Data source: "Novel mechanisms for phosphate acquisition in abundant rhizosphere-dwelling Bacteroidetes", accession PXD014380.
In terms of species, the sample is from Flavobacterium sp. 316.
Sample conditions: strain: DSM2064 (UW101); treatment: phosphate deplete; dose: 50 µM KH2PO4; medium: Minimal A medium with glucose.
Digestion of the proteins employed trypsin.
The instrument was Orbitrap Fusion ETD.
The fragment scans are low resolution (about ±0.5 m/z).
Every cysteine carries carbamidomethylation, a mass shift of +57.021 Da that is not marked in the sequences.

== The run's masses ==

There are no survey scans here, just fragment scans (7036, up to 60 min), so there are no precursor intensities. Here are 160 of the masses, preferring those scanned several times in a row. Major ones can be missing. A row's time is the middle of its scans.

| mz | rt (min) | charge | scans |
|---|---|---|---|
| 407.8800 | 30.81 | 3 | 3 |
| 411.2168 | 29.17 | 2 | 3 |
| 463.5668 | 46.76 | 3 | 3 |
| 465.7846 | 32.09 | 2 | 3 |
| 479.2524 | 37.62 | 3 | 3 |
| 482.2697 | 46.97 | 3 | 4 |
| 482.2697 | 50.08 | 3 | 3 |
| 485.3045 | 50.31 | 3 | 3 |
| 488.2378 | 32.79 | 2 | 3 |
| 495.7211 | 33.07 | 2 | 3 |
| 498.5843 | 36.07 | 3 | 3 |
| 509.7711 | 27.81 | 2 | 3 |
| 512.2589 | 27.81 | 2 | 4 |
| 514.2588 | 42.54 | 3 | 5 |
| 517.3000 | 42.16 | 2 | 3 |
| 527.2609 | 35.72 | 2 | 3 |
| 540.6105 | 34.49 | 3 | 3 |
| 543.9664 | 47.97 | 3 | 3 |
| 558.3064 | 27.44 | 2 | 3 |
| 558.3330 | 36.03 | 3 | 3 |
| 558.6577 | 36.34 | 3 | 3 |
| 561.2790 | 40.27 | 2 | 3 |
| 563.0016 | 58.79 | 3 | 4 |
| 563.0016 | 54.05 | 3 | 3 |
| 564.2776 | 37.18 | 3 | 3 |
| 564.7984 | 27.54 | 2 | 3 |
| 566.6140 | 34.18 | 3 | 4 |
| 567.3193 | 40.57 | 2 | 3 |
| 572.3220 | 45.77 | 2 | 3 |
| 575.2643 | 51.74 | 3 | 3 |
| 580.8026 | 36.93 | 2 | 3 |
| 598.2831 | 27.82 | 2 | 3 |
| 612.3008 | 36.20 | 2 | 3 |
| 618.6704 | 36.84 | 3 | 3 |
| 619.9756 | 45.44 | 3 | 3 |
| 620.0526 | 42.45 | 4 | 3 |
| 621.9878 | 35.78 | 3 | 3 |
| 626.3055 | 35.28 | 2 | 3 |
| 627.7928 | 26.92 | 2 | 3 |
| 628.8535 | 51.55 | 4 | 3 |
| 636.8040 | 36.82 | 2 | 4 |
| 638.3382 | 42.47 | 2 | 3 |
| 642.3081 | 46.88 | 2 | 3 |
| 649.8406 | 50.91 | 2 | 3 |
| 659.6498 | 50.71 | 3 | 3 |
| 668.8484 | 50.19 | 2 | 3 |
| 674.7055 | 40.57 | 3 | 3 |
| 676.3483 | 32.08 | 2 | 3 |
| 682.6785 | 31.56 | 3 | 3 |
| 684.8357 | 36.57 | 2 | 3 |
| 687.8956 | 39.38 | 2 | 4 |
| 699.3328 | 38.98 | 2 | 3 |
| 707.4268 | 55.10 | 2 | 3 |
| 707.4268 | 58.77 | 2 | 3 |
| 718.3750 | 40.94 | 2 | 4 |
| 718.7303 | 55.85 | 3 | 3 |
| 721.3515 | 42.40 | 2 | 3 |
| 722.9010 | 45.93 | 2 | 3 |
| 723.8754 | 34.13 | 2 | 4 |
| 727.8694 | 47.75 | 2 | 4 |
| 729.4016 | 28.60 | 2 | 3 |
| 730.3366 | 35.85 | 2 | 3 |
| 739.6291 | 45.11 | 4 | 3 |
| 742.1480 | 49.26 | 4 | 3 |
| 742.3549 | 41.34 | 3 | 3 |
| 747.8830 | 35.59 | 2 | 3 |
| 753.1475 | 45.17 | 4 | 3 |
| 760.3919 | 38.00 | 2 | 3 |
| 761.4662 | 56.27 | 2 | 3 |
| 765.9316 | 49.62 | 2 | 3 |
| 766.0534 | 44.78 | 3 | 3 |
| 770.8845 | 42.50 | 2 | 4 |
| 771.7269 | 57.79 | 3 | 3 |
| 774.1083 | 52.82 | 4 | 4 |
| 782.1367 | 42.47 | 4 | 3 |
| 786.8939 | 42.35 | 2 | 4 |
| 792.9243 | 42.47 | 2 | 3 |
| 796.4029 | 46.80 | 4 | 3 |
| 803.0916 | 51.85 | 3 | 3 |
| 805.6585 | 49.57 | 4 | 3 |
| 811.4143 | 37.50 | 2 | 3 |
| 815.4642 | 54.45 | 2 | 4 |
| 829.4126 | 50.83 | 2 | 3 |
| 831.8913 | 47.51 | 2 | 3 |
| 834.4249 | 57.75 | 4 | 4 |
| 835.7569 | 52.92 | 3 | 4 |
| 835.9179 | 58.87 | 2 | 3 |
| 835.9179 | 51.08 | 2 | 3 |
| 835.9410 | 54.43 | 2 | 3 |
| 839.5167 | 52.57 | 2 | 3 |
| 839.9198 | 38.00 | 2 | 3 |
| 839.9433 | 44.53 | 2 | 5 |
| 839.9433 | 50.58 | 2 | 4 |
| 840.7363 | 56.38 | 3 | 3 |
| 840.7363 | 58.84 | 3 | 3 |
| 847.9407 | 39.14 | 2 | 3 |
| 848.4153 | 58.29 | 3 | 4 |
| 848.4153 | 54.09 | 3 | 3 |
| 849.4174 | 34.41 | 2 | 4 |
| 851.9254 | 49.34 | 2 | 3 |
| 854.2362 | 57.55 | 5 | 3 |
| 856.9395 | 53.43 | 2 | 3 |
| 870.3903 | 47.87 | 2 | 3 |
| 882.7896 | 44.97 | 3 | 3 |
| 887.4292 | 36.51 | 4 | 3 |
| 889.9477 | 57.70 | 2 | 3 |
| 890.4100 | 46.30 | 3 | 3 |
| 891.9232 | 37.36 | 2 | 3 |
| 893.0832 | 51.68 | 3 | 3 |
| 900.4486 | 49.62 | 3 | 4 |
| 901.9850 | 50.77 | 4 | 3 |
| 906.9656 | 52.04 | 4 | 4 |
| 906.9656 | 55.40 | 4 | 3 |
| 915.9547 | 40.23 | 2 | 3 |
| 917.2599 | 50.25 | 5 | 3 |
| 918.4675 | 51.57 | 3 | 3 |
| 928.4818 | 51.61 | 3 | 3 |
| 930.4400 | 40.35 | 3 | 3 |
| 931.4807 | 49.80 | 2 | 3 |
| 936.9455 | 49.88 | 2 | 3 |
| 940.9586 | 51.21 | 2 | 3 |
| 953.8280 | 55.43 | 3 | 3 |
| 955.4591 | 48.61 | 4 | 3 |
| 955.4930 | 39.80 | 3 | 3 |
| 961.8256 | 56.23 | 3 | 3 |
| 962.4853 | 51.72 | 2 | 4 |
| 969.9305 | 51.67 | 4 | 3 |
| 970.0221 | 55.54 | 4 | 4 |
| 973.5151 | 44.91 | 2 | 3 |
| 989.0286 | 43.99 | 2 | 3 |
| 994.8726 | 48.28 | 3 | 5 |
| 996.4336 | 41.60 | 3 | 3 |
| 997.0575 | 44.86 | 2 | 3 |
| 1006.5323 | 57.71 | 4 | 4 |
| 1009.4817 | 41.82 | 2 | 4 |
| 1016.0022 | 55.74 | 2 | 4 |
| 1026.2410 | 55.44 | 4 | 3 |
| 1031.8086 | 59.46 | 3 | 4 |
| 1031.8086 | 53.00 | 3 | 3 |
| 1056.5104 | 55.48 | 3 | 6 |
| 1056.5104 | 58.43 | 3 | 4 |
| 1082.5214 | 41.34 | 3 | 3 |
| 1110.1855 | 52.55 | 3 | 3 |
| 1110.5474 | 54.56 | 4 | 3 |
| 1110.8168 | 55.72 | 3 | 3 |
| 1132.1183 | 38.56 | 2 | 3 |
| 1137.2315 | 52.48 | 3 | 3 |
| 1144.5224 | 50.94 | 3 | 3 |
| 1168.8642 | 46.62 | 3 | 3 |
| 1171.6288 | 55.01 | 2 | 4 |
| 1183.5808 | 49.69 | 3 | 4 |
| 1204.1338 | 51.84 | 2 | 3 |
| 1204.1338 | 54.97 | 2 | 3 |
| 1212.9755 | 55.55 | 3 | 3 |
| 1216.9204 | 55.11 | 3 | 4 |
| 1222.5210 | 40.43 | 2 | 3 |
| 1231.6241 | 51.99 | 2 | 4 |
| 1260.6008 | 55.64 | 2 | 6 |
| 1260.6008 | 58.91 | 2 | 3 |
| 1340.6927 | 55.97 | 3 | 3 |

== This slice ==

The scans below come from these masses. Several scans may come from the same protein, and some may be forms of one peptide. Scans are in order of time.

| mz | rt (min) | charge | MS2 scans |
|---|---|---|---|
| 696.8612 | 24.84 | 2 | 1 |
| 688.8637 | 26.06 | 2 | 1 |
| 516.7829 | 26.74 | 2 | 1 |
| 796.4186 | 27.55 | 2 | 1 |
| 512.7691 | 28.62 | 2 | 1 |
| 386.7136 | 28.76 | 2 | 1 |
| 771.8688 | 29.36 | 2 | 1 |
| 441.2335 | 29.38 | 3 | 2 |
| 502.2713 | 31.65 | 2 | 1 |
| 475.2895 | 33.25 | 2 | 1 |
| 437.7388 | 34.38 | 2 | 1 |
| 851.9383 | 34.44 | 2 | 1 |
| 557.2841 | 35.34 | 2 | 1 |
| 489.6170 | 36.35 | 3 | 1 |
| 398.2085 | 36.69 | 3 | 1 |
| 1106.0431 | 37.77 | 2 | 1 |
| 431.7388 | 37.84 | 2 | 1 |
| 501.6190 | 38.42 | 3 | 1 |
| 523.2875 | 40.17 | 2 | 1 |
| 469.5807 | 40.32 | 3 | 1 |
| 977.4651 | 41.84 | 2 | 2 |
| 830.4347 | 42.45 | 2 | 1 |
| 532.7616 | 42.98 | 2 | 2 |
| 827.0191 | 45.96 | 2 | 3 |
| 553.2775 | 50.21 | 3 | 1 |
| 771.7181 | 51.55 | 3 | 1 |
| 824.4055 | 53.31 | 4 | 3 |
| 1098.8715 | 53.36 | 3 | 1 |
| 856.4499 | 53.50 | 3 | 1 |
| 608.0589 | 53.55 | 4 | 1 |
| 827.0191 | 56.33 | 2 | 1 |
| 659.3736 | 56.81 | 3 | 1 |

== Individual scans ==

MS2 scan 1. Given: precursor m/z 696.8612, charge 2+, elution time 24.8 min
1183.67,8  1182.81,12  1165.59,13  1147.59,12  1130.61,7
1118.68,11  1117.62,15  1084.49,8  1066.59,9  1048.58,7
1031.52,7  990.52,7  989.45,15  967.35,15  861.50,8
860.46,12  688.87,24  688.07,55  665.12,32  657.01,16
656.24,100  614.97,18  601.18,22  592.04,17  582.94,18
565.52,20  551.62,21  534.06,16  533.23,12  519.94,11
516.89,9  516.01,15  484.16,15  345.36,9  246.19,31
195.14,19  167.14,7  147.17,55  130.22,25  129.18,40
Peak assignments:
| m/z | ion |
|---|---|
| 147.17 | y1+ +K |
| 246.19 | y2+ +V |
| 345.36 | y3+ +V |
| 860.46 | y7+ |
| 989.45 | y8+ +E |
| 1117.62 | y9+ +K |
| 533.23 | b4+ |
| 1048.58 | b8+ |
| 1147.59 | b9+ +V |
| 129.18 | y1-H2O+ |
| 1031.52 | b8-NH3+ |
| 1130.61 | b9-NH3+ |
| 688.07 | prec-H2O++ |
| 861.50 | y7+ 13C |
| 990.52 | y8+ 13C |
| 1118.68 | y9+ 13C |
Putative peptide: QM(+15.99)KETREEVVK
Estimated confidence: 99%
Other candidates: none

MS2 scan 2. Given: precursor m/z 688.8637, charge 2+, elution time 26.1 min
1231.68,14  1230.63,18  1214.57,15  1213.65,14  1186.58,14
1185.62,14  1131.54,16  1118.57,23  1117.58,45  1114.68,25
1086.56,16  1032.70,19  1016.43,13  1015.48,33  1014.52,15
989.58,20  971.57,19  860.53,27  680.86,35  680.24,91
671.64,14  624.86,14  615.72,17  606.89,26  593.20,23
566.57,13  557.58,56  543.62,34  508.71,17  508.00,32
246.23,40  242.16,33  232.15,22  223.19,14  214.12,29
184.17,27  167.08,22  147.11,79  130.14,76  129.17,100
Compared with scan 1, this peptide measures about 16.00 Da lighter. Recurring here: scan 1's y1+, y2+, y7+, y8+ and y9+. Shifted by that mass: that scan's b9+ to 1131.54.
Peak assignments:
| m/z | ion |
|---|---|
| 147.11 | y1+ +K |
| 246.23 | y2+ +V |
| 860.53 | y7+ |
| 989.58 | y8+ +E |
| 1117.58 | y9+ +K |
| 624.86 | y10++ +M |
| 1131.54 | b9+ |
| 566.57 | b9++ |
| 1230.63 | b10+ +V |
| 129.17 | y1-H2O+ |
| 971.57 | y8-H2O+ |
| 242.16 | b2-H2O+ |
| 1014.52 | b8-H2O+ |
| 1015.48 | b8-NH3+ |
| 1213.65 | b10-NH3+ |
| 232.15 | a2+ |
| 680.24 | prec-H2O++ |
| 1016.43 | b8-NH3+ 13C |
| 1118.57 | y9+ 13C |
Putative peptide: QMKETREEVVK
Estimated confidence: 99%
Other candidates: none

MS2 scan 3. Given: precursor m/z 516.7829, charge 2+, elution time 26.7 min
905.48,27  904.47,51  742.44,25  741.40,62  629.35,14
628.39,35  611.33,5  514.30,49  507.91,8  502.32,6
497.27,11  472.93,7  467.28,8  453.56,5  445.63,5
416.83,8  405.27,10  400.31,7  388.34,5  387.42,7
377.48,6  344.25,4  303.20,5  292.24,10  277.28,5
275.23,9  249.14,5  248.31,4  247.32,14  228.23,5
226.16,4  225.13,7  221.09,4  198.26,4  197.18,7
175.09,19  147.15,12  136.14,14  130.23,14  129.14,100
Peak assignments:
| m/z | ion |
|---|---|
| 175.09 | y1+ +R |
| 303.20 | y2+ +Q |
| 514.30 | y4+ +PN |
| 628.39 | y5+ +N |
| 741.40 | y6+ +L |
| 904.47 | y7+ +Y |
| 292.24 | b2+ +KY |
| 405.27 | b3+ +L |
| 497.27 | y4-NH3+ |
| 611.33 | y5-NH3+ |
| 275.23 | b2-NH3+ |
| 502.32 | b4-NH3+ |
| 507.91 | prec-H2O++ |
| 136.14 | Y immonium |
| 629.35 | y5+ 13C |
| 742.44 | y6+ 13C |
| 905.48 | y7+ 13C |
Putative peptide: KYLNPNQR
Estimated confidence: 99%
Other candidates: none

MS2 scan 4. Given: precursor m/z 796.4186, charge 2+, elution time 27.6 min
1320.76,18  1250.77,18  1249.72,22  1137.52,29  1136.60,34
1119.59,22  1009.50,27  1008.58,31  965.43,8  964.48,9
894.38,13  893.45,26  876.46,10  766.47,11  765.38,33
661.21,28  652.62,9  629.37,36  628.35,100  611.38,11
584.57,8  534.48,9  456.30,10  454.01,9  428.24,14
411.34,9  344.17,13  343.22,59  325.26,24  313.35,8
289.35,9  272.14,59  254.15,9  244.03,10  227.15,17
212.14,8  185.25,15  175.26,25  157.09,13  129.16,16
Peak assignments:
| m/z | ion |
|---|---|
| 175.26 | y1+ +R |
| 289.35 | y2+ +N |
| 628.35 | y5+ +PNK |
| 765.38 | y6+ +H |
| 893.45 | y7+ +Q |
| 1008.58 | y8+ +D |
| 1136.60 | y9+ +Q |
| 1249.72 | y10+ +L |
| 1320.76 | y11+ +A |
| 661.21 | y11++ |
| 272.14 | b3+ +SAI |
| 343.22 | b4+ +A |
| 456.30 | b5+ +L |
| 584.57 | b6+ +Q |
| 964.48 | b9+ +DQH |
| 157.09 | y1-H2O+ |
| 611.38 | y5-NH3+ |
| 876.46 | y7-NH3+ |
| 1119.59 | y9-NH3+ |
| 254.15 | b3-H2O+ |
| 325.26 | b4-H2O+ |
| 244.03 | a3+ |
| 428.24 | a5+ |
| 629.37 | y5+ 13C |
| 766.47 | y6+ 13C |
| 894.38 | y7+ 13C |
| 1137.52 | y9+ 13C |
| 1250.77 | y10+ 13C |
Putative peptide: SAIALQDQHPNKNR
Estimated confidence: 99%
Other candidates: none

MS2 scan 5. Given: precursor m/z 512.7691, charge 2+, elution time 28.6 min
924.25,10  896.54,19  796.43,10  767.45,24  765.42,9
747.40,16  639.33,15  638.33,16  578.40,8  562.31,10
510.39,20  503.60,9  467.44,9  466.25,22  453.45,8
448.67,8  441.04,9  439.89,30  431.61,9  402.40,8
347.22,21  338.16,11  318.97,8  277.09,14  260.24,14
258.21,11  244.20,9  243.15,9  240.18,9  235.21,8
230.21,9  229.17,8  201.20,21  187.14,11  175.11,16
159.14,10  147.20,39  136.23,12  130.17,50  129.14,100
Peak assignments:
| m/z | ion |
|---|---|
| 147.20 | y1+ +K |
| 260.24 | y2+ +L |
| 347.22 | y3+ +S |
| 510.39 | y4+ +Y |
| 638.33 | y5+ +K |
| 767.45 | y6+ +E |
| 896.54 | y7+ +E |
| 129.14 | b2+ +GA |
| 258.21 | b3+ +E |
| 765.42 | b7+ |
| 240.18 | b3-H2O+ |
| 747.40 | b7-H2O+ |
| 230.21 | a3+ |
| 439.89 | b8++ or y7-H2O++ |
| 136.23 | Y immonium |
Putative peptide: GAEEKYSLK
Estimated confidence: 99%
Other candidates: none

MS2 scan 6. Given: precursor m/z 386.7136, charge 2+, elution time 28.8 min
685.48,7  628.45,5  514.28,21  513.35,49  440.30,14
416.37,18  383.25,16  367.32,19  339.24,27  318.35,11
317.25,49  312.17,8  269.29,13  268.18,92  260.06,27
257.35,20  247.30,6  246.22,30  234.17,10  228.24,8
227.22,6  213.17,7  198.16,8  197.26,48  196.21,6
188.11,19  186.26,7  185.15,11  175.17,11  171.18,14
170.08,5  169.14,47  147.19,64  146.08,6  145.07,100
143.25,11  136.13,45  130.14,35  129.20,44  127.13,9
Peak assignments:
| m/z | ion |
|---|---|
| 147.19 | y1+ +K |
| 246.22 | y2+ +V |
| 317.25 | y3+ +A |
| 416.37 | y4+ +V |
| 513.35 | y5+ +P |
| 257.35 | y5++ |
| 628.45 | y6+ +D |
| 685.48 | y7+ +G |
| 145.07 | b2+ +SG |
| 260.06 | b3+ +D |
| 129.20 | y1-H2O+ |
| 228.24 | y2-H2O+ |
| 127.13 | b2-H2O+ |
| 339.24 | b4-H2O+ |
| 514.28 | y5+ 13C |
Putative peptide: SGDPVAVK
Estimated confidence: 99%
Other candidates: none

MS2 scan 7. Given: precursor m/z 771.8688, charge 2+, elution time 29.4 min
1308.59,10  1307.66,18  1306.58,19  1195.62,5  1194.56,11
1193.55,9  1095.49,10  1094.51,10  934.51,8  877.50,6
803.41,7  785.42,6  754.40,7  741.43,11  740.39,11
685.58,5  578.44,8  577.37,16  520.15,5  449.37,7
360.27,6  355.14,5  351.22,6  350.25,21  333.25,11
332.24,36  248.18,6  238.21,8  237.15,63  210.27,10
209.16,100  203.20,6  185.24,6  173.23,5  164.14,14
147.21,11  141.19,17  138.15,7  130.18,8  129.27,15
Peak assignments:
| m/z | ion |
|---|---|
| 147.21 | y1+ +K |
| 360.27 | y4+ +GGV |
| 520.15 | y5+ +C |
| 577.37 | y6+ +G |
| 740.39 | y7+ +Y |
| 877.50 | y8+ +H |
| 934.51 | y9+ +G |
| 1094.51 | y10+ +C |
| 1193.55 | y11+ +V |
| 1306.58 | y12+ +I |
| 237.15 | b2+ +HV |
| 350.25 | b3+ +I |
| 449.37 | b4+ +V |
| 803.41 | b7+ +CGH |
| 129.27 | y1-H2O+ |
| 332.24 | b3-H2O+ |
| 785.42 | b7-H2O+ |
| 209.16 | a2+ |
| 351.22 | b3+ 13C |
| 578.44 | y6+ 13C |
| 1307.66 | y12+ 13C |
Putative peptide: HVIVCGHYGCGGVK
Estimated confidence: 99%
Other candidates: none

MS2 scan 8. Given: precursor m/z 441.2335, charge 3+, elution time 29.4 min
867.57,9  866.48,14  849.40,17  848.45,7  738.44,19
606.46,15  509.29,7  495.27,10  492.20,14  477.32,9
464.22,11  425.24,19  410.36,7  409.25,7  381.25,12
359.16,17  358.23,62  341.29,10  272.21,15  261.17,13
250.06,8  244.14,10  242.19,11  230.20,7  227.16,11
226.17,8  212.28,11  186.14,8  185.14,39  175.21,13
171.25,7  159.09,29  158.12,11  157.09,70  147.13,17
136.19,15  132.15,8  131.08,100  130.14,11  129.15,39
Against scan 4, the neutral mass is about 270.14 Da lighter. Recurring here: that scan's b3+. Shifted by that mass: scan 4's y5+ to 358.23 (y3+ here), y6+ to 495.27 (y4+ here), y8+ to 738.44 (y6+ here), y9+ to 866.48 (y7+ here).
Peak assignments:
| m/z | ion |
|---|---|
| 147.13 | y1+ +K |
| 261.17 | y2+ +N |
| 358.23 | y3+ +P |
| 495.27 | y4+ +H |
| 738.44 | y6+ +DQ |
| 866.48 | y7+ +Q |
| 159.09 | b2+ +SA |
| 272.21 | b3+ +I |
| 129.15 | y1-H2O+ |
| 477.32 | y4-H2O+ |
| 848.45 | y7-H2O+ |
| 849.40 | y7-NH3+ |
| 131.08 | a2+ |
| 244.14 | a3+ or y2-NH3+ |
| 341.29 | b7-H2O++ or y3-NH3+ |
| 359.16 | y3+ 13C |
| 867.57 | y7+ 13C |
Putative peptide: SAIALQDQHPNK
Estimated confidence: 99%
Other candidates: none

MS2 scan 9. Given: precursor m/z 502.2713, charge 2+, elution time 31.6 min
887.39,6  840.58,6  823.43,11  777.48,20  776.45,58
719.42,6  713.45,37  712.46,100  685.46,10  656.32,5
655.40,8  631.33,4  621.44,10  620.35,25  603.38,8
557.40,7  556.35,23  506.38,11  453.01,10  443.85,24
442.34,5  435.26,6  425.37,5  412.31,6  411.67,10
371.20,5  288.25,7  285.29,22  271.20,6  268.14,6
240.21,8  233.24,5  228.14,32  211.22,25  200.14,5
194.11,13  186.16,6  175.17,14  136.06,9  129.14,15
Peak assignments:
| m/z | ion |
|---|---|
| 175.17 | y1+ +R |
| 288.25 | y2+ +I |
| 435.26 | y3+ +M(+15.99) |
| 506.38 | y4+ +A |
| 620.35 | y5+ +N |
| 719.42 | y6+ +V |
| 776.45 | y7+ +G |
| 453.01 | y8++ +Q |
| 228.14 | b2+ +VQ |
| 285.29 | b3+ +G |
| 271.20 | y2-NH3+ |
| 603.38 | y5-NH3+ |
| 887.39 | y8-NH3+ |
| 211.22 | b2-NH3+ |
| 268.14 | b3-NH3+ |
| 200.14 | a2+ |
| 621.44 | y5+ 13C |
| 777.48 | y7+ 13C |
Putative peptide: VQGVNAM(+15.99)IR
Estimated confidence: 99%
Other candidates: none

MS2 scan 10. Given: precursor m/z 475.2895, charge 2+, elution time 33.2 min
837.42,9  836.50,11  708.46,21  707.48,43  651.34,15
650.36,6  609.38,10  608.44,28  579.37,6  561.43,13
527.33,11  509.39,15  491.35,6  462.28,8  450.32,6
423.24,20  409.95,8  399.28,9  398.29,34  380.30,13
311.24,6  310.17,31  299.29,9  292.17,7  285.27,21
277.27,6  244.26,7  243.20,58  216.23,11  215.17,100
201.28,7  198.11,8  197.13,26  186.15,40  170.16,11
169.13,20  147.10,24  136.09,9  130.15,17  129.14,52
Peak assignments:
| m/z | ion |
|---|---|
| 147.10 | y1+ +K |
| 310.17 | y2+ +Y |
| 423.24 | y3+ +I |
| 608.44 | y5+ +GK |
| 707.48 | y6+ +V |
| 836.50 | y7+ +E |
| 243.20 | b2+ +LE |
| 399.28 | b4+ +VG |
| 527.33 | b5+ +K |
| 129.14 | y1-H2O+ |
| 292.17 | y2-H2O+ |
| 509.39 | b5-H2O+ |
| 215.17 | a2+ |
| 136.09 | Y immonium |
| 609.38 | y5+ 13C |
| 708.46 | y6+ 13C |
Putative peptide: LEVGKIYK
Estimated confidence: 99%
Other candidates: none

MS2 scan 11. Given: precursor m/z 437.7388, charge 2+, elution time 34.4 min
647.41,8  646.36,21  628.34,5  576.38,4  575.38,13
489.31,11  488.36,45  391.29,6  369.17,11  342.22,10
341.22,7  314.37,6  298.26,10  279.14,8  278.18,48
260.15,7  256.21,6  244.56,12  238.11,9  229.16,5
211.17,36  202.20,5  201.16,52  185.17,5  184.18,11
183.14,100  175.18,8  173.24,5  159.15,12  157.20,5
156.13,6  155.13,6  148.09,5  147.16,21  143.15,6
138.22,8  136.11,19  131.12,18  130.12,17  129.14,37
Peak assignments:
| m/z | ion |
|---|---|
| 147.16 | y1+ +K |
| 278.18 | y2+ +M |
| 391.29 | y3+ +I |
| 488.36 | y4+ +P |
| 575.38 | y5+ +S |
| 646.36 | y6+ +A |
| 229.16 | b2+ +EV |
| 129.14 | y1-H2O+ |
| 260.15 | y2-H2O+ |
| 628.34 | y6-H2O+ |
| 211.17 | b2-H2O+ |
| 369.17 | b4-H2O+ |
| 201.16 | a2+ |
| 489.31 | y4+ 13C |
| 576.38 | y5+ 13C |
| 647.41 | y6+ 13C |
Putative peptide: EVASPIMK
Estimated confidence: 99%
Other candidates: none

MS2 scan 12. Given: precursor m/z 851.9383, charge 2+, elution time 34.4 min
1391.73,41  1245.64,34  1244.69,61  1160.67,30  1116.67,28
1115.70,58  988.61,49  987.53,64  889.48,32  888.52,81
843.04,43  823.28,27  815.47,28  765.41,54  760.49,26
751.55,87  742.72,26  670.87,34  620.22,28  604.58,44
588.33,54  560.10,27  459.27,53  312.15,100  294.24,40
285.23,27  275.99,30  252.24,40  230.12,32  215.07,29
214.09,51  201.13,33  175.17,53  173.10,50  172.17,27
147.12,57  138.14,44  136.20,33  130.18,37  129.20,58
Peak assignments:
| m/z | ion |
|---|---|
| 760.49 | y7+ |
| 888.52 | y8+ +Q |
| 987.53 | y9+ +V |
| 1115.70 | y10+ +K |
| 1244.69 | y11+ +E |
| 1391.73 | y12+ +F |
| 312.15 | b3+ +SSH |
| 459.27 | b4+ +F |
| 588.33 | b5+ +E |
| 815.47 | b7+ +KV |
| 294.24 | b3-H2O+ |
| 147.12 | a2+ |
| 175.17 | y1+ or b2+ |
| 843.04 | prec-H2O++ |
| 889.48 | y8+ 13C |
| 988.61 | y9+ 13C |
| 1116.67 | y10+ 13C |
| 1245.64 | y11+ 13C |
Putative peptide: SSHFEKVQGVNAMIR
Estimated confidence: 99%
Other candidates: none

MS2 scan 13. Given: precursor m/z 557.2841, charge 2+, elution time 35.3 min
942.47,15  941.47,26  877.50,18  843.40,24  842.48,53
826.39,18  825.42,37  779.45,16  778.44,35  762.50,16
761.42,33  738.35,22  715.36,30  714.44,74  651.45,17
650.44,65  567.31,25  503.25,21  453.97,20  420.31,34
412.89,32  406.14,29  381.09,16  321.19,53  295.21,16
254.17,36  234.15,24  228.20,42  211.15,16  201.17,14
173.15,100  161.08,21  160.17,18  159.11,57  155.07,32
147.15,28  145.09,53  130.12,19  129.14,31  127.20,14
Peak assignments:
| m/z | ion |
|---|---|
| 147.15 | y1+ +K |
| 234.15 | y2+ +S |
| 321.19 | y3+ +S |
| 420.31 | y4+ +V |
| 567.31 | y5+ +M(+15.99) |
| 714.44 | y6+ +F |
| 842.48 | y7+ +Q |
| 941.47 | y8+ +V |
| 173.15 | b2+ +AT |
| 129.14 | y1-H2O+ |
| 155.07 | b2-H2O+ |
| 254.17 | b3-H2O+ |
| 145.09 | a2+ |
| 715.36 | y6+ 13C |
| 843.40 | y7+ 13C |
| 942.47 | y8+ 13C |
Putative peptide: ATVQFM(+15.99)VSSK
Estimated confidence: 99%
Other candidates: none

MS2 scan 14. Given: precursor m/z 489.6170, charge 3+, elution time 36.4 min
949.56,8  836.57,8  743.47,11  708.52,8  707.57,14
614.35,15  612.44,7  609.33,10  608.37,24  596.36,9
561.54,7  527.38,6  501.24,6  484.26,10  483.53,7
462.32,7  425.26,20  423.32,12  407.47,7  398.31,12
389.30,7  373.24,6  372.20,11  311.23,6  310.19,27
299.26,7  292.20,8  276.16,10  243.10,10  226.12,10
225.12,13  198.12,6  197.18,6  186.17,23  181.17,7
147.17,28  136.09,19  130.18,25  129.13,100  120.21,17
Relative to scan 10, this peptide measures about 517.26 Da heavier. Shared peaks include that scan's y1+, y2+, y3+, y5+, y6+ and y7+.
Peak assignments:
| m/z | ion |
|---|---|
| 147.17 | y1+ +K |
| 310.19 | y2+ +Y |
| 423.32 | y3+ +I |
| 276.16 | y4++ +K |
| 608.37 | y5+ +G |
| 707.57 | y6+ +V |
| 836.57 | y7+ +E |
| 949.56 | y8+ +L |
| 243.10 | b2+ +QN |
| 129.13 | y1-H2O+ |
| 292.20 | y2-H2O+ |
| 225.12 | b2-H2O+ |
| 501.24 | b4-NH3+ |
| 614.35 | b5-NH3+ |
| 743.47 | b6-NH3+ |
| 120.21 | F immonium |
| 136.09 | Y immonium |
| 609.33 | y5+ 13C |
| 708.52 | y6+ 13C |
Putative peptide: QNFKLEVGKIYK
Estimated confidence: 99%
Other candidates: none

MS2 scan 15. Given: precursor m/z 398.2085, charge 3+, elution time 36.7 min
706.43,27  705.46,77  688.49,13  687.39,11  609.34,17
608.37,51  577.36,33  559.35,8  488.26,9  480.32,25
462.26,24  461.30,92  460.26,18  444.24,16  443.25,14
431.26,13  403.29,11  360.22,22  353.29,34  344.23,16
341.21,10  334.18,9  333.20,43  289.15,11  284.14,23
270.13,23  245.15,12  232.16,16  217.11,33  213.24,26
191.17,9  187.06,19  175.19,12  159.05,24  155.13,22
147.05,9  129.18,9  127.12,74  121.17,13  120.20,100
Peak assignments:
| m/z | ion |
|---|---|
| 147.05 | y1+ +K |
| 360.22 | y3+ +GR |
| 461.30 | y4+ +T |
| 608.37 | y5+ +F |
| 705.46 | y6+ +P |
| 353.29 | y6++ |
| 155.13 | b2+ +GP |
| 270.13 | b3+ +D |
| 341.21 | b4+ +A |
| 488.26 | b5+ +F |
| 443.25 | y4-H2O+ |
| 444.24 | y4-NH3+ |
| 284.14 | b6-H2O++ |
| 127.12 | a2+ |
| 120.20 | F immonium |
| 609.34 | y5+ 13C |
| 706.43 | y6+ 13C |
Putative peptide: GPDAFPFTGRK
Estimated confidence: 99%
Other candidates: none

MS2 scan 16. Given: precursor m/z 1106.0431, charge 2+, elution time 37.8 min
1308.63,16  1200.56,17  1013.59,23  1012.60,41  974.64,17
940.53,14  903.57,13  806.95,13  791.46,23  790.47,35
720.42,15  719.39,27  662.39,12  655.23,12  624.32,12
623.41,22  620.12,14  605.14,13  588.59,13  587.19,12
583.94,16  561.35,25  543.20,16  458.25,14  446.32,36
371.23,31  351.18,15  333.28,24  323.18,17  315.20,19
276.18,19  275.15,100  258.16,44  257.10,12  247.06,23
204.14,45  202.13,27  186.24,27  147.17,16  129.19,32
Peak assignments:
| m/z | ion |
|---|---|
| 147.17 | y1+ +K |
| 204.14 | y2+ +G |
| 333.28 | y3+ +E |
| 446.32 | y4+ +L |
| 561.35 | y5+ +D |
| 662.39 | y6+ +T |
| 719.39 | y7+ +G |
| 790.47 | y8+ +A |
| 903.57 | y9+ +I |
| 974.64 | y10+ +A |
| 275.15 | b2+ +HH |
| 623.41 | b5+ +NAY |
| 583.94 | b10++ |
| 1308.63 | b12+ +AA |
| 129.19 | y1-H2O+ |
| 186.24 | y2-H2O+ |
| 315.20 | y3-H2O+ |
| 257.10 | b2-H2O+ |
| 371.23 | b3-H2O+ |
| 247.06 | a2+ |
| 624.32 | b5+ 13C |
| 720.42 | y7+ 13C |
| 791.46 | y8+ 13C |
Putative peptide: HHNAYTTNLNAAIAGTDLEGK
Estimated confidence: 99%
Other candidates: none

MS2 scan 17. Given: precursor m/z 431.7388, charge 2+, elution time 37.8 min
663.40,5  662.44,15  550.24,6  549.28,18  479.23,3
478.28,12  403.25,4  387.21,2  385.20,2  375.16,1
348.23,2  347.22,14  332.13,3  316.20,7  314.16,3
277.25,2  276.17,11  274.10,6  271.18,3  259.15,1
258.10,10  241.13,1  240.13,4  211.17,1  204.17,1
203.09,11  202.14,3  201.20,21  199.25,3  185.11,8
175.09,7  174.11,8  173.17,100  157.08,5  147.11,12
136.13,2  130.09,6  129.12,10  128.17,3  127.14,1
Peak assignments:
| m/z | ion |
|---|---|
| 147.11 | y1+ +K |
| 276.17 | y2+ +E |
| 347.22 | y3+ +A |
| 478.28 | y4+ +M |
| 549.28 | y5+ +A |
| 662.44 | y6+ +I |
| 201.20 | b2+ +SL |
| 314.16 | b3+ +I |
| 129.12 | y1-H2O+ |
| 258.10 | y2-H2O+ |
| 173.17 | a2+ |
| 479.23 | y4+ 13C |
| 550.24 | y5+ 13C |
| 663.40 | y6+ 13C |
Putative peptide: SLIAMAEK
Estimated confidence: 99%
Other candidates: none

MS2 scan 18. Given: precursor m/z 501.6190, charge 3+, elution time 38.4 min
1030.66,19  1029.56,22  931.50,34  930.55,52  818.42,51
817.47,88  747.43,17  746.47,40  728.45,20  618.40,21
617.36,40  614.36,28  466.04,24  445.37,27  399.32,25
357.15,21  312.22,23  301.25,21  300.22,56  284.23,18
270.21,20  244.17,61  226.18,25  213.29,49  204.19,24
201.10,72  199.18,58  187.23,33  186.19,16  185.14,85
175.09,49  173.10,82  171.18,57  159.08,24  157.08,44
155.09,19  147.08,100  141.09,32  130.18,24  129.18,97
Peak assignments:
| m/z | ion |
|---|---|
| 204.19 | y2+ +GK |
| 159.08 | y3++ +I |
| 445.37 | y4+ +K |
| 617.36 | y6+ +GD |
| 746.47 | y7+ +E |
| 817.47 | y8+ +A |
| 930.55 | y9+ +I |
| 466.04 | y9++ |
| 1029.56 | y10+ +V |
| 175.09 | b2+ +SS |
| 129.18 | y1-H2O+ |
| 300.22 | y3-NH3+ |
| 728.45 | y7-H2O+ |
| 157.08 | b2-H2O+ |
| 357.15 | b4-H2O+ |
| 147.08 | y1+ or a2+ |
| 618.40 | y6+ 13C |
| 747.43 | y7+ 13C |
| 818.42 | y8+ 13C |
| 931.50 | y9+ 13C |
Putative peptide: SSSIVVIAEGDKIGK
Estimated confidence: 99%
Other candidates: none

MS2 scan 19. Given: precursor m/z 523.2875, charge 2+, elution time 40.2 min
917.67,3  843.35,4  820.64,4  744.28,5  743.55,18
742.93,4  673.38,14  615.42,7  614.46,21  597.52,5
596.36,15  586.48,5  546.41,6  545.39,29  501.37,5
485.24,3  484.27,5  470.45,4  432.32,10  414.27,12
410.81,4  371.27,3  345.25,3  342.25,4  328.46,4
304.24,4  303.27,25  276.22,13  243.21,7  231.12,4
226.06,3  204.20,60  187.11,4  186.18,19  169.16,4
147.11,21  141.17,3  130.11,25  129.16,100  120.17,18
Peak assignments:
| m/z | ion |
|---|---|
| 147.11 | y1+ +K |
| 204.20 | y2+ +G |
| 303.27 | y3+ +V |
| 432.32 | y4+ +E |
| 545.39 | y5+ +L |
| 673.38 | y6+ +K |
| 820.64 | y7+ +F |
| 410.81 | y7++ |
| 226.06 | b2+ +(-17.03)-QN |
| 501.37 | b4+ +FK |
| 614.46 | b5+ +L |
| 743.55 | b6+ +E |
| 129.16 | y1-H2O+ |
| 186.18 | y2-H2O+ |
| 414.27 | y4-H2O+ |
| 917.67 | y8-NH3+ |
| 484.27 | b4-NH3+ |
| 596.36 | b5-H2O+ |
| 345.25 | a3+ |
| 586.48 | a5+ |
| 120.17 | F immonium |
| 546.41 | y5+ 13C |
| 597.52 | b5-H2O+ 13C |
| 615.42 | b5+ 13C |
Putative peptide: (-17.03)-QNFKLEVGK
Estimated confidence: 99%
Other candidates: none

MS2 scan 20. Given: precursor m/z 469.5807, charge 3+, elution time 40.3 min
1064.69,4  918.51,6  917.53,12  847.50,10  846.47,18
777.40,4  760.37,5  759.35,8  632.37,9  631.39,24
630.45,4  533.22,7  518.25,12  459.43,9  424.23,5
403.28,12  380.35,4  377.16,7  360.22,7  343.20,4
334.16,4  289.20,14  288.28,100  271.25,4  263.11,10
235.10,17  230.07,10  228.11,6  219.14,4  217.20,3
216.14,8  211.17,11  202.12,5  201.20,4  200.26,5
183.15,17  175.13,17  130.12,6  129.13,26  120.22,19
Peak assignments: no ion series assigned
Putative peptide: not identified

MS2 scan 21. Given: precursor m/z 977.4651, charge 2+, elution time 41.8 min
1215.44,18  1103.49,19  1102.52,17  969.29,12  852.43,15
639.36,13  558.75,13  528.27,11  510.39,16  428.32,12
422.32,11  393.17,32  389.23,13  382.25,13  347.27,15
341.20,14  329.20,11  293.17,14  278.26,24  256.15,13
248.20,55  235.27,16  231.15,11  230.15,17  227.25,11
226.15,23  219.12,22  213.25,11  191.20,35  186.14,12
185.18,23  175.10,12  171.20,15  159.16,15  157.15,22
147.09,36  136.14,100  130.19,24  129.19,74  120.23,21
Peak assignments:
| m/z | ion |
|---|---|
| 147.09 | y1+ +K |
| 248.20 | y2+ +T |
| 347.27 | y3+ +V |
| 510.39 | y4+ +Y |
| 639.36 | y5+ +E |
| 1102.52 | y9+ |
| 219.12 | b2+ +AF |
| 382.25 | b3+ +Y |
| 852.43 | b7+ |
| 129.19 | y1-H2O+ |
| 230.15 | y2-H2O+ |
| 329.20 | y3-H2O+ |
| 191.20 | a2+ |
| 120.23 | F immonium |
| 136.14 | Y immonium |
Putative peptide: AFYNDKLGNYEEYVTK
Estimated confidence: 99%
Other candidates: none

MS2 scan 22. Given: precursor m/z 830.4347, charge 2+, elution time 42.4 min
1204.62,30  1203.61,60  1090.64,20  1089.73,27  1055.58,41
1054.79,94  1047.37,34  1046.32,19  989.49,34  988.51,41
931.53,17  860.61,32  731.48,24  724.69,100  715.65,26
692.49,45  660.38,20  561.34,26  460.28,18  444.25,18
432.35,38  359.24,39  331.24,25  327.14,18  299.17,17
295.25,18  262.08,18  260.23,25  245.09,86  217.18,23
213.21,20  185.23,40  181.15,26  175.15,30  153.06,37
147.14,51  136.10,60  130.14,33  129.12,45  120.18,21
Peak assignments:
| m/z | ion |
|---|---|
| 147.14 | y1+ +K |
| 260.23 | y2+ +L |
| 331.24 | y3+ +A |
| 432.35 | y4+ +T |
| 561.34 | y5+ +E |
| 660.38 | y6+ +V |
| 731.48 | y7+ +A |
| 860.61 | y8+ +E |
| 931.53 | y9+ +A |
| 988.51 | y10+ +G |
| 1089.73 | y11+ +T |
| 1203.61 | y12+ +N |
| 724.69 | y14++ +PM(+15.99) |
| 213.21 | b2+ +VL |
| 129.12 | y1-H2O+ |
| 185.23 | a2+ |
| 1090.64 | y11+ 13C |
| 1204.62 | y12+ 13C |
Putative peptide: VLPM(+15.99)NTGAEAVETALK
Estimated confidence: 99%
Other candidates: none

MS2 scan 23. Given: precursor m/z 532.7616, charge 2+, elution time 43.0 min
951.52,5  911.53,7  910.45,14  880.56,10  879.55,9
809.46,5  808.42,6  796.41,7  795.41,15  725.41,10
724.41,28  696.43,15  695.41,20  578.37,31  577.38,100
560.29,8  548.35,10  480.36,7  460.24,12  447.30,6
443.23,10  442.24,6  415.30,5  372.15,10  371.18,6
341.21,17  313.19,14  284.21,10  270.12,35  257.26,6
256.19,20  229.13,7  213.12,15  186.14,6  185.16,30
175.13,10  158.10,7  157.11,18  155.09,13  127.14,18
Relative to scan 15, the neutral mass is about 128.10 Da lighter. The peaks in common include that scan's b2+, b3+ and b4+. Shifted by that mass: that scan's y5+ to 480.36 (y4+ here), y6+ to 577.38 (y5+ here).
Peak assignments:
| m/z | ion |
|---|---|
| 175.13 | y1+ +R |
| 480.36 | y4+ +FTG |
| 577.38 | y5+ +P |
| 724.41 | y6+ +F |
| 795.41 | y7+ +A |
| 910.45 | y8+ +D |
| 155.09 | b2+ +GP |
| 270.12 | b3+ +D |
| 341.21 | b4+ +A |
| 157.11 | y1-H2O+ |
| 560.29 | y5-NH3+ |
| 127.14 | a2+ |
| 313.19 | a4+ |
| 460.24 | a5+ |
| 578.37 | y5+ 13C |
| 725.41 | y6+ 13C |
| 796.41 | y7+ 13C |
| 911.53 | y8+ 13C |
Putative peptide: GPDAFPFTGR
Estimated confidence: 99%
Other candidates: none

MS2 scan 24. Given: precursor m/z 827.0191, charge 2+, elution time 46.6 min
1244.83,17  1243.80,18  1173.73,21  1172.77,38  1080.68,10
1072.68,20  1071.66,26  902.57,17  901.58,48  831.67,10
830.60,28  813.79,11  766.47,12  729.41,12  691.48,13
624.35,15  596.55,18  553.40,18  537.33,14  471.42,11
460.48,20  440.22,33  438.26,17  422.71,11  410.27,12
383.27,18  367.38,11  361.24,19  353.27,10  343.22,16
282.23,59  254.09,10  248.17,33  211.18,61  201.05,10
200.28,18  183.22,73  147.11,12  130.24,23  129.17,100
Peak assignments:
| m/z | ion |
|---|---|
| 147.11 | y1+ +K |
| 361.24 | y3+ +TI |
| 901.58 | y8+ |
| 553.40 | b5+ |
| 624.35 | b6+ +A |
| 129.17 | y1-H2O+ |
| 343.22 | y3-H2O+ |
| 471.42 | y4-H2O+ |
| 596.55 | a6+ |
| 902.57 | y8+ 13C |
Putative peptide: KLPITAQEALVKTIK
Estimated confidence: 90%
Other candidates: none

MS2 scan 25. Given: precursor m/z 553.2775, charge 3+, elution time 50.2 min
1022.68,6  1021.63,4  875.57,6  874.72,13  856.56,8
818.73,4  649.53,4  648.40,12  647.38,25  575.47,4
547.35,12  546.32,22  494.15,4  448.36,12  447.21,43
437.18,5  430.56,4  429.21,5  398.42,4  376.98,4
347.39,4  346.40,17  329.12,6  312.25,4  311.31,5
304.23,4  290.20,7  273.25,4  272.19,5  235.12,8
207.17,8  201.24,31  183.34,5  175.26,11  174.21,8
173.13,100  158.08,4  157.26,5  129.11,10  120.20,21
Peak assignments:
| m/z | ion |
|---|---|
| 175.26 | y1+ +R |
| 346.40 | y3+ +GN |
| 447.21 | y4+ +T |
| 546.32 | y5+ +V |
| 647.38 | y6+ +T |
| 874.72 | y9+ +GGL |
| 1021.63 | y10+ +F |
| 201.24 | b2+ +SI |
| 157.26 | y1-H2O+ |
| 272.19 | y2-NH3+ |
| 856.56 | y9-H2O+ |
| 183.34 | b2-H2O+ |
| 173.13 | a2+ |
| 120.20 | F immonium |
| 448.36 | y4+ 13C |
| 648.40 | y6+ 13C |
| 875.57 | y9+ 13C |
Putative peptide: SIFSSDFGGLTVTGNR
Estimated confidence: 99%
Other candidates: none

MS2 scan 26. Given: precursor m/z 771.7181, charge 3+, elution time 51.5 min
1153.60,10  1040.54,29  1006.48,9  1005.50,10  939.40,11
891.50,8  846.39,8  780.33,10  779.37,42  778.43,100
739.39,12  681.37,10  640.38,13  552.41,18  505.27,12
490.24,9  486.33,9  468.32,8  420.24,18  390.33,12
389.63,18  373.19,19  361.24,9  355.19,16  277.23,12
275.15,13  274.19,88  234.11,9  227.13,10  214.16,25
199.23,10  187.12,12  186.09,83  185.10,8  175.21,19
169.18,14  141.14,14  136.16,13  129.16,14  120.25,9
Peak assignments:
| m/z | ion |
|---|---|
| 175.21 | y1+ +R |
| 274.19 | y2+ +V |
| 552.41 | y4+ +YD |
| 681.37 | y5+ +E |
| 778.43 | y6+ +P |
| 891.50 | y7+ +L |
| 1005.50 | y8+ +N |
| 214.16 | b2+ +NV |
| 361.24 | b3+ +F |
| 490.24 | b4+ +E |
| 846.39 | b7+ +LKD |
| 505.27 | b8++ +Y |
| 186.09 | a2+ |
| 120.25 | F immonium |
| 136.16 | Y immonium |
| 779.37 | y6+ 13C |
Putative peptide: NVFELKDYVEANLPEYDVR
Estimated confidence: 99%
Other candidates: none

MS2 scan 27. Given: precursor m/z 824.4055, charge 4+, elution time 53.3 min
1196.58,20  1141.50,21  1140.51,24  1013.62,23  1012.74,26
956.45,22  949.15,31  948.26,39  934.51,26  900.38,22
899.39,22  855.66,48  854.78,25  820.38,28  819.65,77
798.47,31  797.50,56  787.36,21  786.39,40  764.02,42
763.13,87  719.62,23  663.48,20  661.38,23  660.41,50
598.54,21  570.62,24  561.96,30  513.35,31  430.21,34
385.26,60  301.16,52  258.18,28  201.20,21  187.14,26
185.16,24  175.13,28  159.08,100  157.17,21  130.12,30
Peak assignments:
| m/z | ion |
|---|---|
| 175.13 | y1+ +R |
| 385.26 | y3+ +PL |
| 513.35 | y4+ +Q |
| 660.41 | y5+ +F |
| 797.50 | y6+ +H |
| 934.51 | y7+ +H |
| 598.54 | y9++ +CT |
| 719.62 | y11++ +IE |
| 763.13 | y12++ +S |
| 819.65 | y13++ +I |
| 854.78 | y14++ +A |
| 570.62 | y14+++ |
| 948.26 | y15++ +W |
| 1012.74 | y16++ +E |
| 301.16 | b2+ +YH |
| 430.21 | b3+ +E |
| 786.39 | b6+ +LQD |
| 899.39 | b7+ +L |
| 956.45 | b8+ +G |
| 157.17 | y1-H2O+ |
| 1140.51 | b10-H2O+ |
| 159.08 | W immonium |
| 661.38 | y5+ 13C |
| 787.36 | b6+ 13C |
| 798.47 | y6+ 13C |
Putative peptide: YHELQDLGTTIEWAISIECTHHFQPLR
Estimated confidence: 99%
Other candidates: none

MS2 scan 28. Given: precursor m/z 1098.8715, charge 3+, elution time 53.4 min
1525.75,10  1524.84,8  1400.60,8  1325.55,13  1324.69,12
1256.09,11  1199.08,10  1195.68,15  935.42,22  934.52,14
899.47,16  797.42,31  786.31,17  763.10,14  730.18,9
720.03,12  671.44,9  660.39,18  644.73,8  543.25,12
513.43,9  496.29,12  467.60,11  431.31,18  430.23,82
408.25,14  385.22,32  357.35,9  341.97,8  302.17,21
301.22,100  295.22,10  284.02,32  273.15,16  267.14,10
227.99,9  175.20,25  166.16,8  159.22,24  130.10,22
The same neutral mass as scan 27, in a different charge state and at about the same time. Recurring here: that scan's b7+, y1+, y3+, y4+, y5+, y6+, y7+ and y12++.
Peak assignments:
| m/z | ion |
|---|---|
| 175.20 | y1+ +R |
| 385.22 | y3+ +PL |
| 513.43 | y4+ +Q |
| 660.39 | y5+ +F |
| 797.42 | y6+ +H |
| 934.52 | y7+ +H |
| 1195.68 | y9+ +CT |
| 1324.69 | y10+ +E |
| 1524.84 | y12+ +SI |
| 763.10 | y12++ |
| 1199.08 | y20++ |
| 301.22 | b2+ +YH |
| 430.23 | b3+ +E |
| 543.25 | b4+ +L |
| 671.44 | b5+ +Q |
| 786.31 | b6+ +D |
| 899.47 | b7+ +L |
| 1400.60 | b12+ |
| 496.29 | y4-NH3+ |
| 273.15 | a2+ |
| 159.22 | W immonium |
| 431.31 | b3+ 13C |
| 1325.55 | y10+ 13C |
Putative peptide: YHELQDLGTTIEWAISIECTHHFQPLR
Estimated confidence: 99%
Other candidates: none

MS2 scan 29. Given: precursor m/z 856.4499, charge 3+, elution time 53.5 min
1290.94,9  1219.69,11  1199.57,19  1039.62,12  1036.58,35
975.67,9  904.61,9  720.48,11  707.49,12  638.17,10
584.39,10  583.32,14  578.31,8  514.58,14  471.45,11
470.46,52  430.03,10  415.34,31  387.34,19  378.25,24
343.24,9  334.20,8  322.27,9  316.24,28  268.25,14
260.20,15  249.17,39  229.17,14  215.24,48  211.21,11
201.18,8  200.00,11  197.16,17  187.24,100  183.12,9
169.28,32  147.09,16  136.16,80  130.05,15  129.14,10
Peak assignments: no ion series assigned
Putative peptide: no peptide assigned

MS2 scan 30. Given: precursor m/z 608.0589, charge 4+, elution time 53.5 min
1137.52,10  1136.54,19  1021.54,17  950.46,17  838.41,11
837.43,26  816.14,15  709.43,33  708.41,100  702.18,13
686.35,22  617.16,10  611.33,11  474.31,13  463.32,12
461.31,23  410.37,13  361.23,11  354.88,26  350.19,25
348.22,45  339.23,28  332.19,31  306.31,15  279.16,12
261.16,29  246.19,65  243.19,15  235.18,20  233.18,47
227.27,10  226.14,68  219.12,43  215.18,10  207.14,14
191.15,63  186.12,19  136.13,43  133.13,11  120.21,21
Peak assignments:
| m/z | ion |
|---|---|
| 246.19 | y2+ +AR |
| 361.23 | y3+ +D |
| 474.31 | y4+ +I |
| 611.33 | y5+ +H |
| 306.31 | y5++ |
| 708.41 | y6+ +P |
| 354.88 | y6++ |
| 837.43 | y7+ +E |
| 950.46 | y8+ +L |
| 1021.54 | y9+ +A |
| 1136.54 | y10+ +D |
| 816.14 | y14++ |
| 219.12 | b2+ +AF |
| 348.22 | b3+ +E |
| 461.31 | b4+ +L |
| 686.35 | b6+ +PQ |
| 191.15 | a2+ |
| 120.21 | F immonium |
| 136.13 | Y immonium |
| 709.43 | y6+ 13C |
| 838.41 | y7+ 13C |
| 1137.52 | y10+ 13C |
Putative peptide: AFELPQLPYAYDALEPHIDAR
Estimated confidence: 99%
Other candidates: none

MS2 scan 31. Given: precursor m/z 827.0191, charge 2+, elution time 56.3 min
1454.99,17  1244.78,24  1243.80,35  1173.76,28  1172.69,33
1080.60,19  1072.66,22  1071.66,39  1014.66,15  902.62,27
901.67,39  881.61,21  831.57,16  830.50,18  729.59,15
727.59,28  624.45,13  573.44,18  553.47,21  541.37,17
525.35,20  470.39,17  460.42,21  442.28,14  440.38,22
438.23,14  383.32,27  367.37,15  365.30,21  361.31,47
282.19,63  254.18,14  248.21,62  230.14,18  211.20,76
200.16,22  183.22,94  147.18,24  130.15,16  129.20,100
The same precursor as scan 24, but 10 min later. The peaks in common include scan 24's b5+, b6+, y1+, y3+ and y8+.
Peak assignments:
| m/z | ion |
|---|---|
| 147.18 | y1+ +K |
| 361.31 | y3+ +TI |
| 901.67 | y8+ |
| 553.47 | b5+ |
| 624.45 | b6+ +A |
| 881.61 | b8+ +QE |
| 129.20 | y1-H2O+ |
| 902.62 | y8+ 13C |
Putative peptide: KLPITAQEALVKTIK
Estimated confidence: 85%
Other candidates: none

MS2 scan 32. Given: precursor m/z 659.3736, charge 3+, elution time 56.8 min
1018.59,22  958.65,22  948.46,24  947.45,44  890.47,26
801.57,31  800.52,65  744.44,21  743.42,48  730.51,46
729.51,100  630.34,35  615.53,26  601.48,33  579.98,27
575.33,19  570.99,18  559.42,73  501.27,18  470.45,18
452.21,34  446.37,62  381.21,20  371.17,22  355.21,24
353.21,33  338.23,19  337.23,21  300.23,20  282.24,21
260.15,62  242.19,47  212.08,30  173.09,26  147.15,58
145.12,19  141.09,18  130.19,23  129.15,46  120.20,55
Peak assignments:
| m/z | ion |
|---|---|
| 147.15 | y1+ +K |
| 446.37 | y4+ +SVI |
| 559.42 | y5+ +I |
| 729.51 | y7+ +AV |
| 800.52 | y8+ +A |
| 958.65 | y10+ +GT |
| 173.09 | b2+ +N(+0.98)G |
| 501.27 | b5+ +SLK |
| 630.34 | b6+ +E |
| 743.42 | b7+ +I |
| 890.47 | b8+ +F |
| 947.45 | b9+ +G |
| 1018.59 | b10+ +A |
| 129.15 | y1-H2O+ |
| 355.21 | b4-H2O+ |
| 579.98 | b12-H2O++ |
| 145.12 | a2+ |
| 260.15 | b3+ or y2+ |
| 120.20 | F immonium |
| 730.51 | y7+ 13C |
| 744.44 | b7+ 13C |
| 801.57 | y8+ 13C |
| 948.46 | b9+ 13C |
Putative peptide: N(+0.98)GSLKEIFGAGTAAVISVIK
Estimated confidence: 98%
Other candidates: none

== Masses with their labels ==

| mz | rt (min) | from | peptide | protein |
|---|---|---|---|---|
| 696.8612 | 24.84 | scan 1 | QM(+15.99)KETREEVVK | Aldehyde dehydrogenase (A0A444W4F7) |
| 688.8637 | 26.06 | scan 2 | QMKETREEVVK | Aldehyde dehydrogenase (A0A444W4F7) |
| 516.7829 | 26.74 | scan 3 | KYLNPNQR | Peptidase M16 domain-containing protein (A0A444W3K6) |
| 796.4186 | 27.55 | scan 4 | SAIALQDQHPNKNR | Aldehyde dehydrogenase (A0A444W4F7) |
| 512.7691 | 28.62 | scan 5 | GAEEKYSLK | pgk |
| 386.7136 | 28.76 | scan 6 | SGDPVAVK | Cytochrome c (A0AAC9CYG3) |
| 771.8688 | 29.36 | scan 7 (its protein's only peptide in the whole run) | HVIVCGHYGCGGVK | Carbonic anhydrase 2 (A0A246GES5) (rests on one peptide) |
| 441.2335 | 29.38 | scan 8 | SAIALQDQHPNK | Aldehyde dehydrogenase (A0A444W4F7) |
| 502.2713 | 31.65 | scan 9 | VQGVNAM(+15.99)IR | Aldehyde dehydrogenase (A0A444W4F7) |
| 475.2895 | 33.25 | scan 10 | LEVGKIYK | CARDB domain-containing protein (A0A444W037) |
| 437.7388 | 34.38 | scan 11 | EVASPIMK | Aldehyde dehydrogenase (A0A444W4F7) |
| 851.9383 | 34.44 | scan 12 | SSHFEKVQGVNAMIR | Aldehyde dehydrogenase (A0A444W4F7) |
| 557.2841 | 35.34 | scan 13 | ATVQFM(+15.99)VSSK | Uncharacterized protein (A0AAC9CYS2) |
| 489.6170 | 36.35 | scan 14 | QNFKLEVGKIYK | CARDB domain-containing protein (A0A444W037) |
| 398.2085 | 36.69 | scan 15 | GPDAFPFTGRK | Aldehyde dehydrogenase (A0A444W4F7) |
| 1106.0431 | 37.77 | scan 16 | HHNAYTTNLNAAIAGTDLEGK | Superoxide dismutase (A0A444W2F7) |
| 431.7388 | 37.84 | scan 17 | SLIAMAEK | Branched-chain-amino-acid aminotransferase (A0A444W5E2) |
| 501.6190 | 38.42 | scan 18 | SSSIVVIAEGDKIGK | pfkA |
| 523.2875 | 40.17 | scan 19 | (-17.03)-QNFKLEVGK | CARDB domain-containing protein (A0A444W037) |
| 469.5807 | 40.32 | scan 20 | unknown | - |
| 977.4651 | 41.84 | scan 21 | AFYNDKLGNYEEYVTK | ornithine aminotransferase (A0ABY0LT65) |
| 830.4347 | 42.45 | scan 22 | VLPM(+15.99)NTGAEAVETALK | ornithine aminotransferase (A0ABY0LT65) |
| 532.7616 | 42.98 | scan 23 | GPDAFPFTGR | Aldehyde dehydrogenase (A0A444W4F7) |
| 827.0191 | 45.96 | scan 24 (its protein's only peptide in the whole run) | KLPITAQEALVKTIK | Epimerase (A0A246GDW7) (rests on one peptide) |
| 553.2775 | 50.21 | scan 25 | SIFSSDFGGLTVTGNR | CARDB domain-containing protein (A0A444W037) |
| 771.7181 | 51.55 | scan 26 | NVFELKDYVEANLPEYDVR | pfkA |
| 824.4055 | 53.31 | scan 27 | YHELQDLGTTIEWAISIECTHHFQPLR | CARDB domain-containing protein (A0A444W037) |
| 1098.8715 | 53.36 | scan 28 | YHELQDLGTTIEWAISIECTHHFQPLR | CARDB domain-containing protein (A0A444W037) |
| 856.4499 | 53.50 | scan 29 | unknown | - |
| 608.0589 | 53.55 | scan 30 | AFELPQLPYAYDALEPHIDAR | Superoxide dismutase (A0A444W2F7) |
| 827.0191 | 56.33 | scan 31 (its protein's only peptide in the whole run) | KLPITAQEALVKTIK | Epimerase (A0A246GDW7) (rests on one peptide) |
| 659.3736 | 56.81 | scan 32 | N(+0.98)GSLKEIFGAGTAAVISVIK | Branched-chain-amino-acid aminotransferase (A0A444W5E2) |

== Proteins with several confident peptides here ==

- Scans 1, 2, 4, 8, 9, 11, 12, 15 and 23: 8 peptides of Aldehyde dehydrogenase (NU08_0214, A0A444W4F7, Flavobacterium anhuiense). These scans cover residues 97-107, 145-159, 230-237, 252-265 and 464-474 of its 526 residues.
- Scans 10, 14, 19, 25, 27 and 28: 5 peptides of CARDB domain-containing protein (NU08_1559, A0A444W037, Flavobacterium anhuiense). These scans cover residues 26-52, 60-71 and 434-449 of its 547 residues.
- Scans 16 and 30: 2 peptides of Superoxide dismutase (NU08_0729, A0A444W2F7, Flavobacterium anhuiense). These scans cover residues 2-22 and 31-51 of its 203 residues.
- Scans 17 and 32: 2 peptides of Branched-chain-amino-acid aminotransferase (NU08_0353, A0A444W5E2, Flavobacterium anhuiense). These scans cover residues 264-271 and 292-311 of its 356 residues.
- Scans 18 and 26: 2 peptides of ATP-dependent 6-phosphofructokinase (pfkA, A0A1G5HEW4, Flavobacterium anhuiense). These scans cover residues 219-252 of its 328 residues.
- Scans 21 and 22: 2 peptides of ornithine aminotransferase (SAMN02927916_2659, A0ABY0LT65, Flavobacterium anhuiense). These scans cover residues 86-101 and 108-123 of its 416 residues.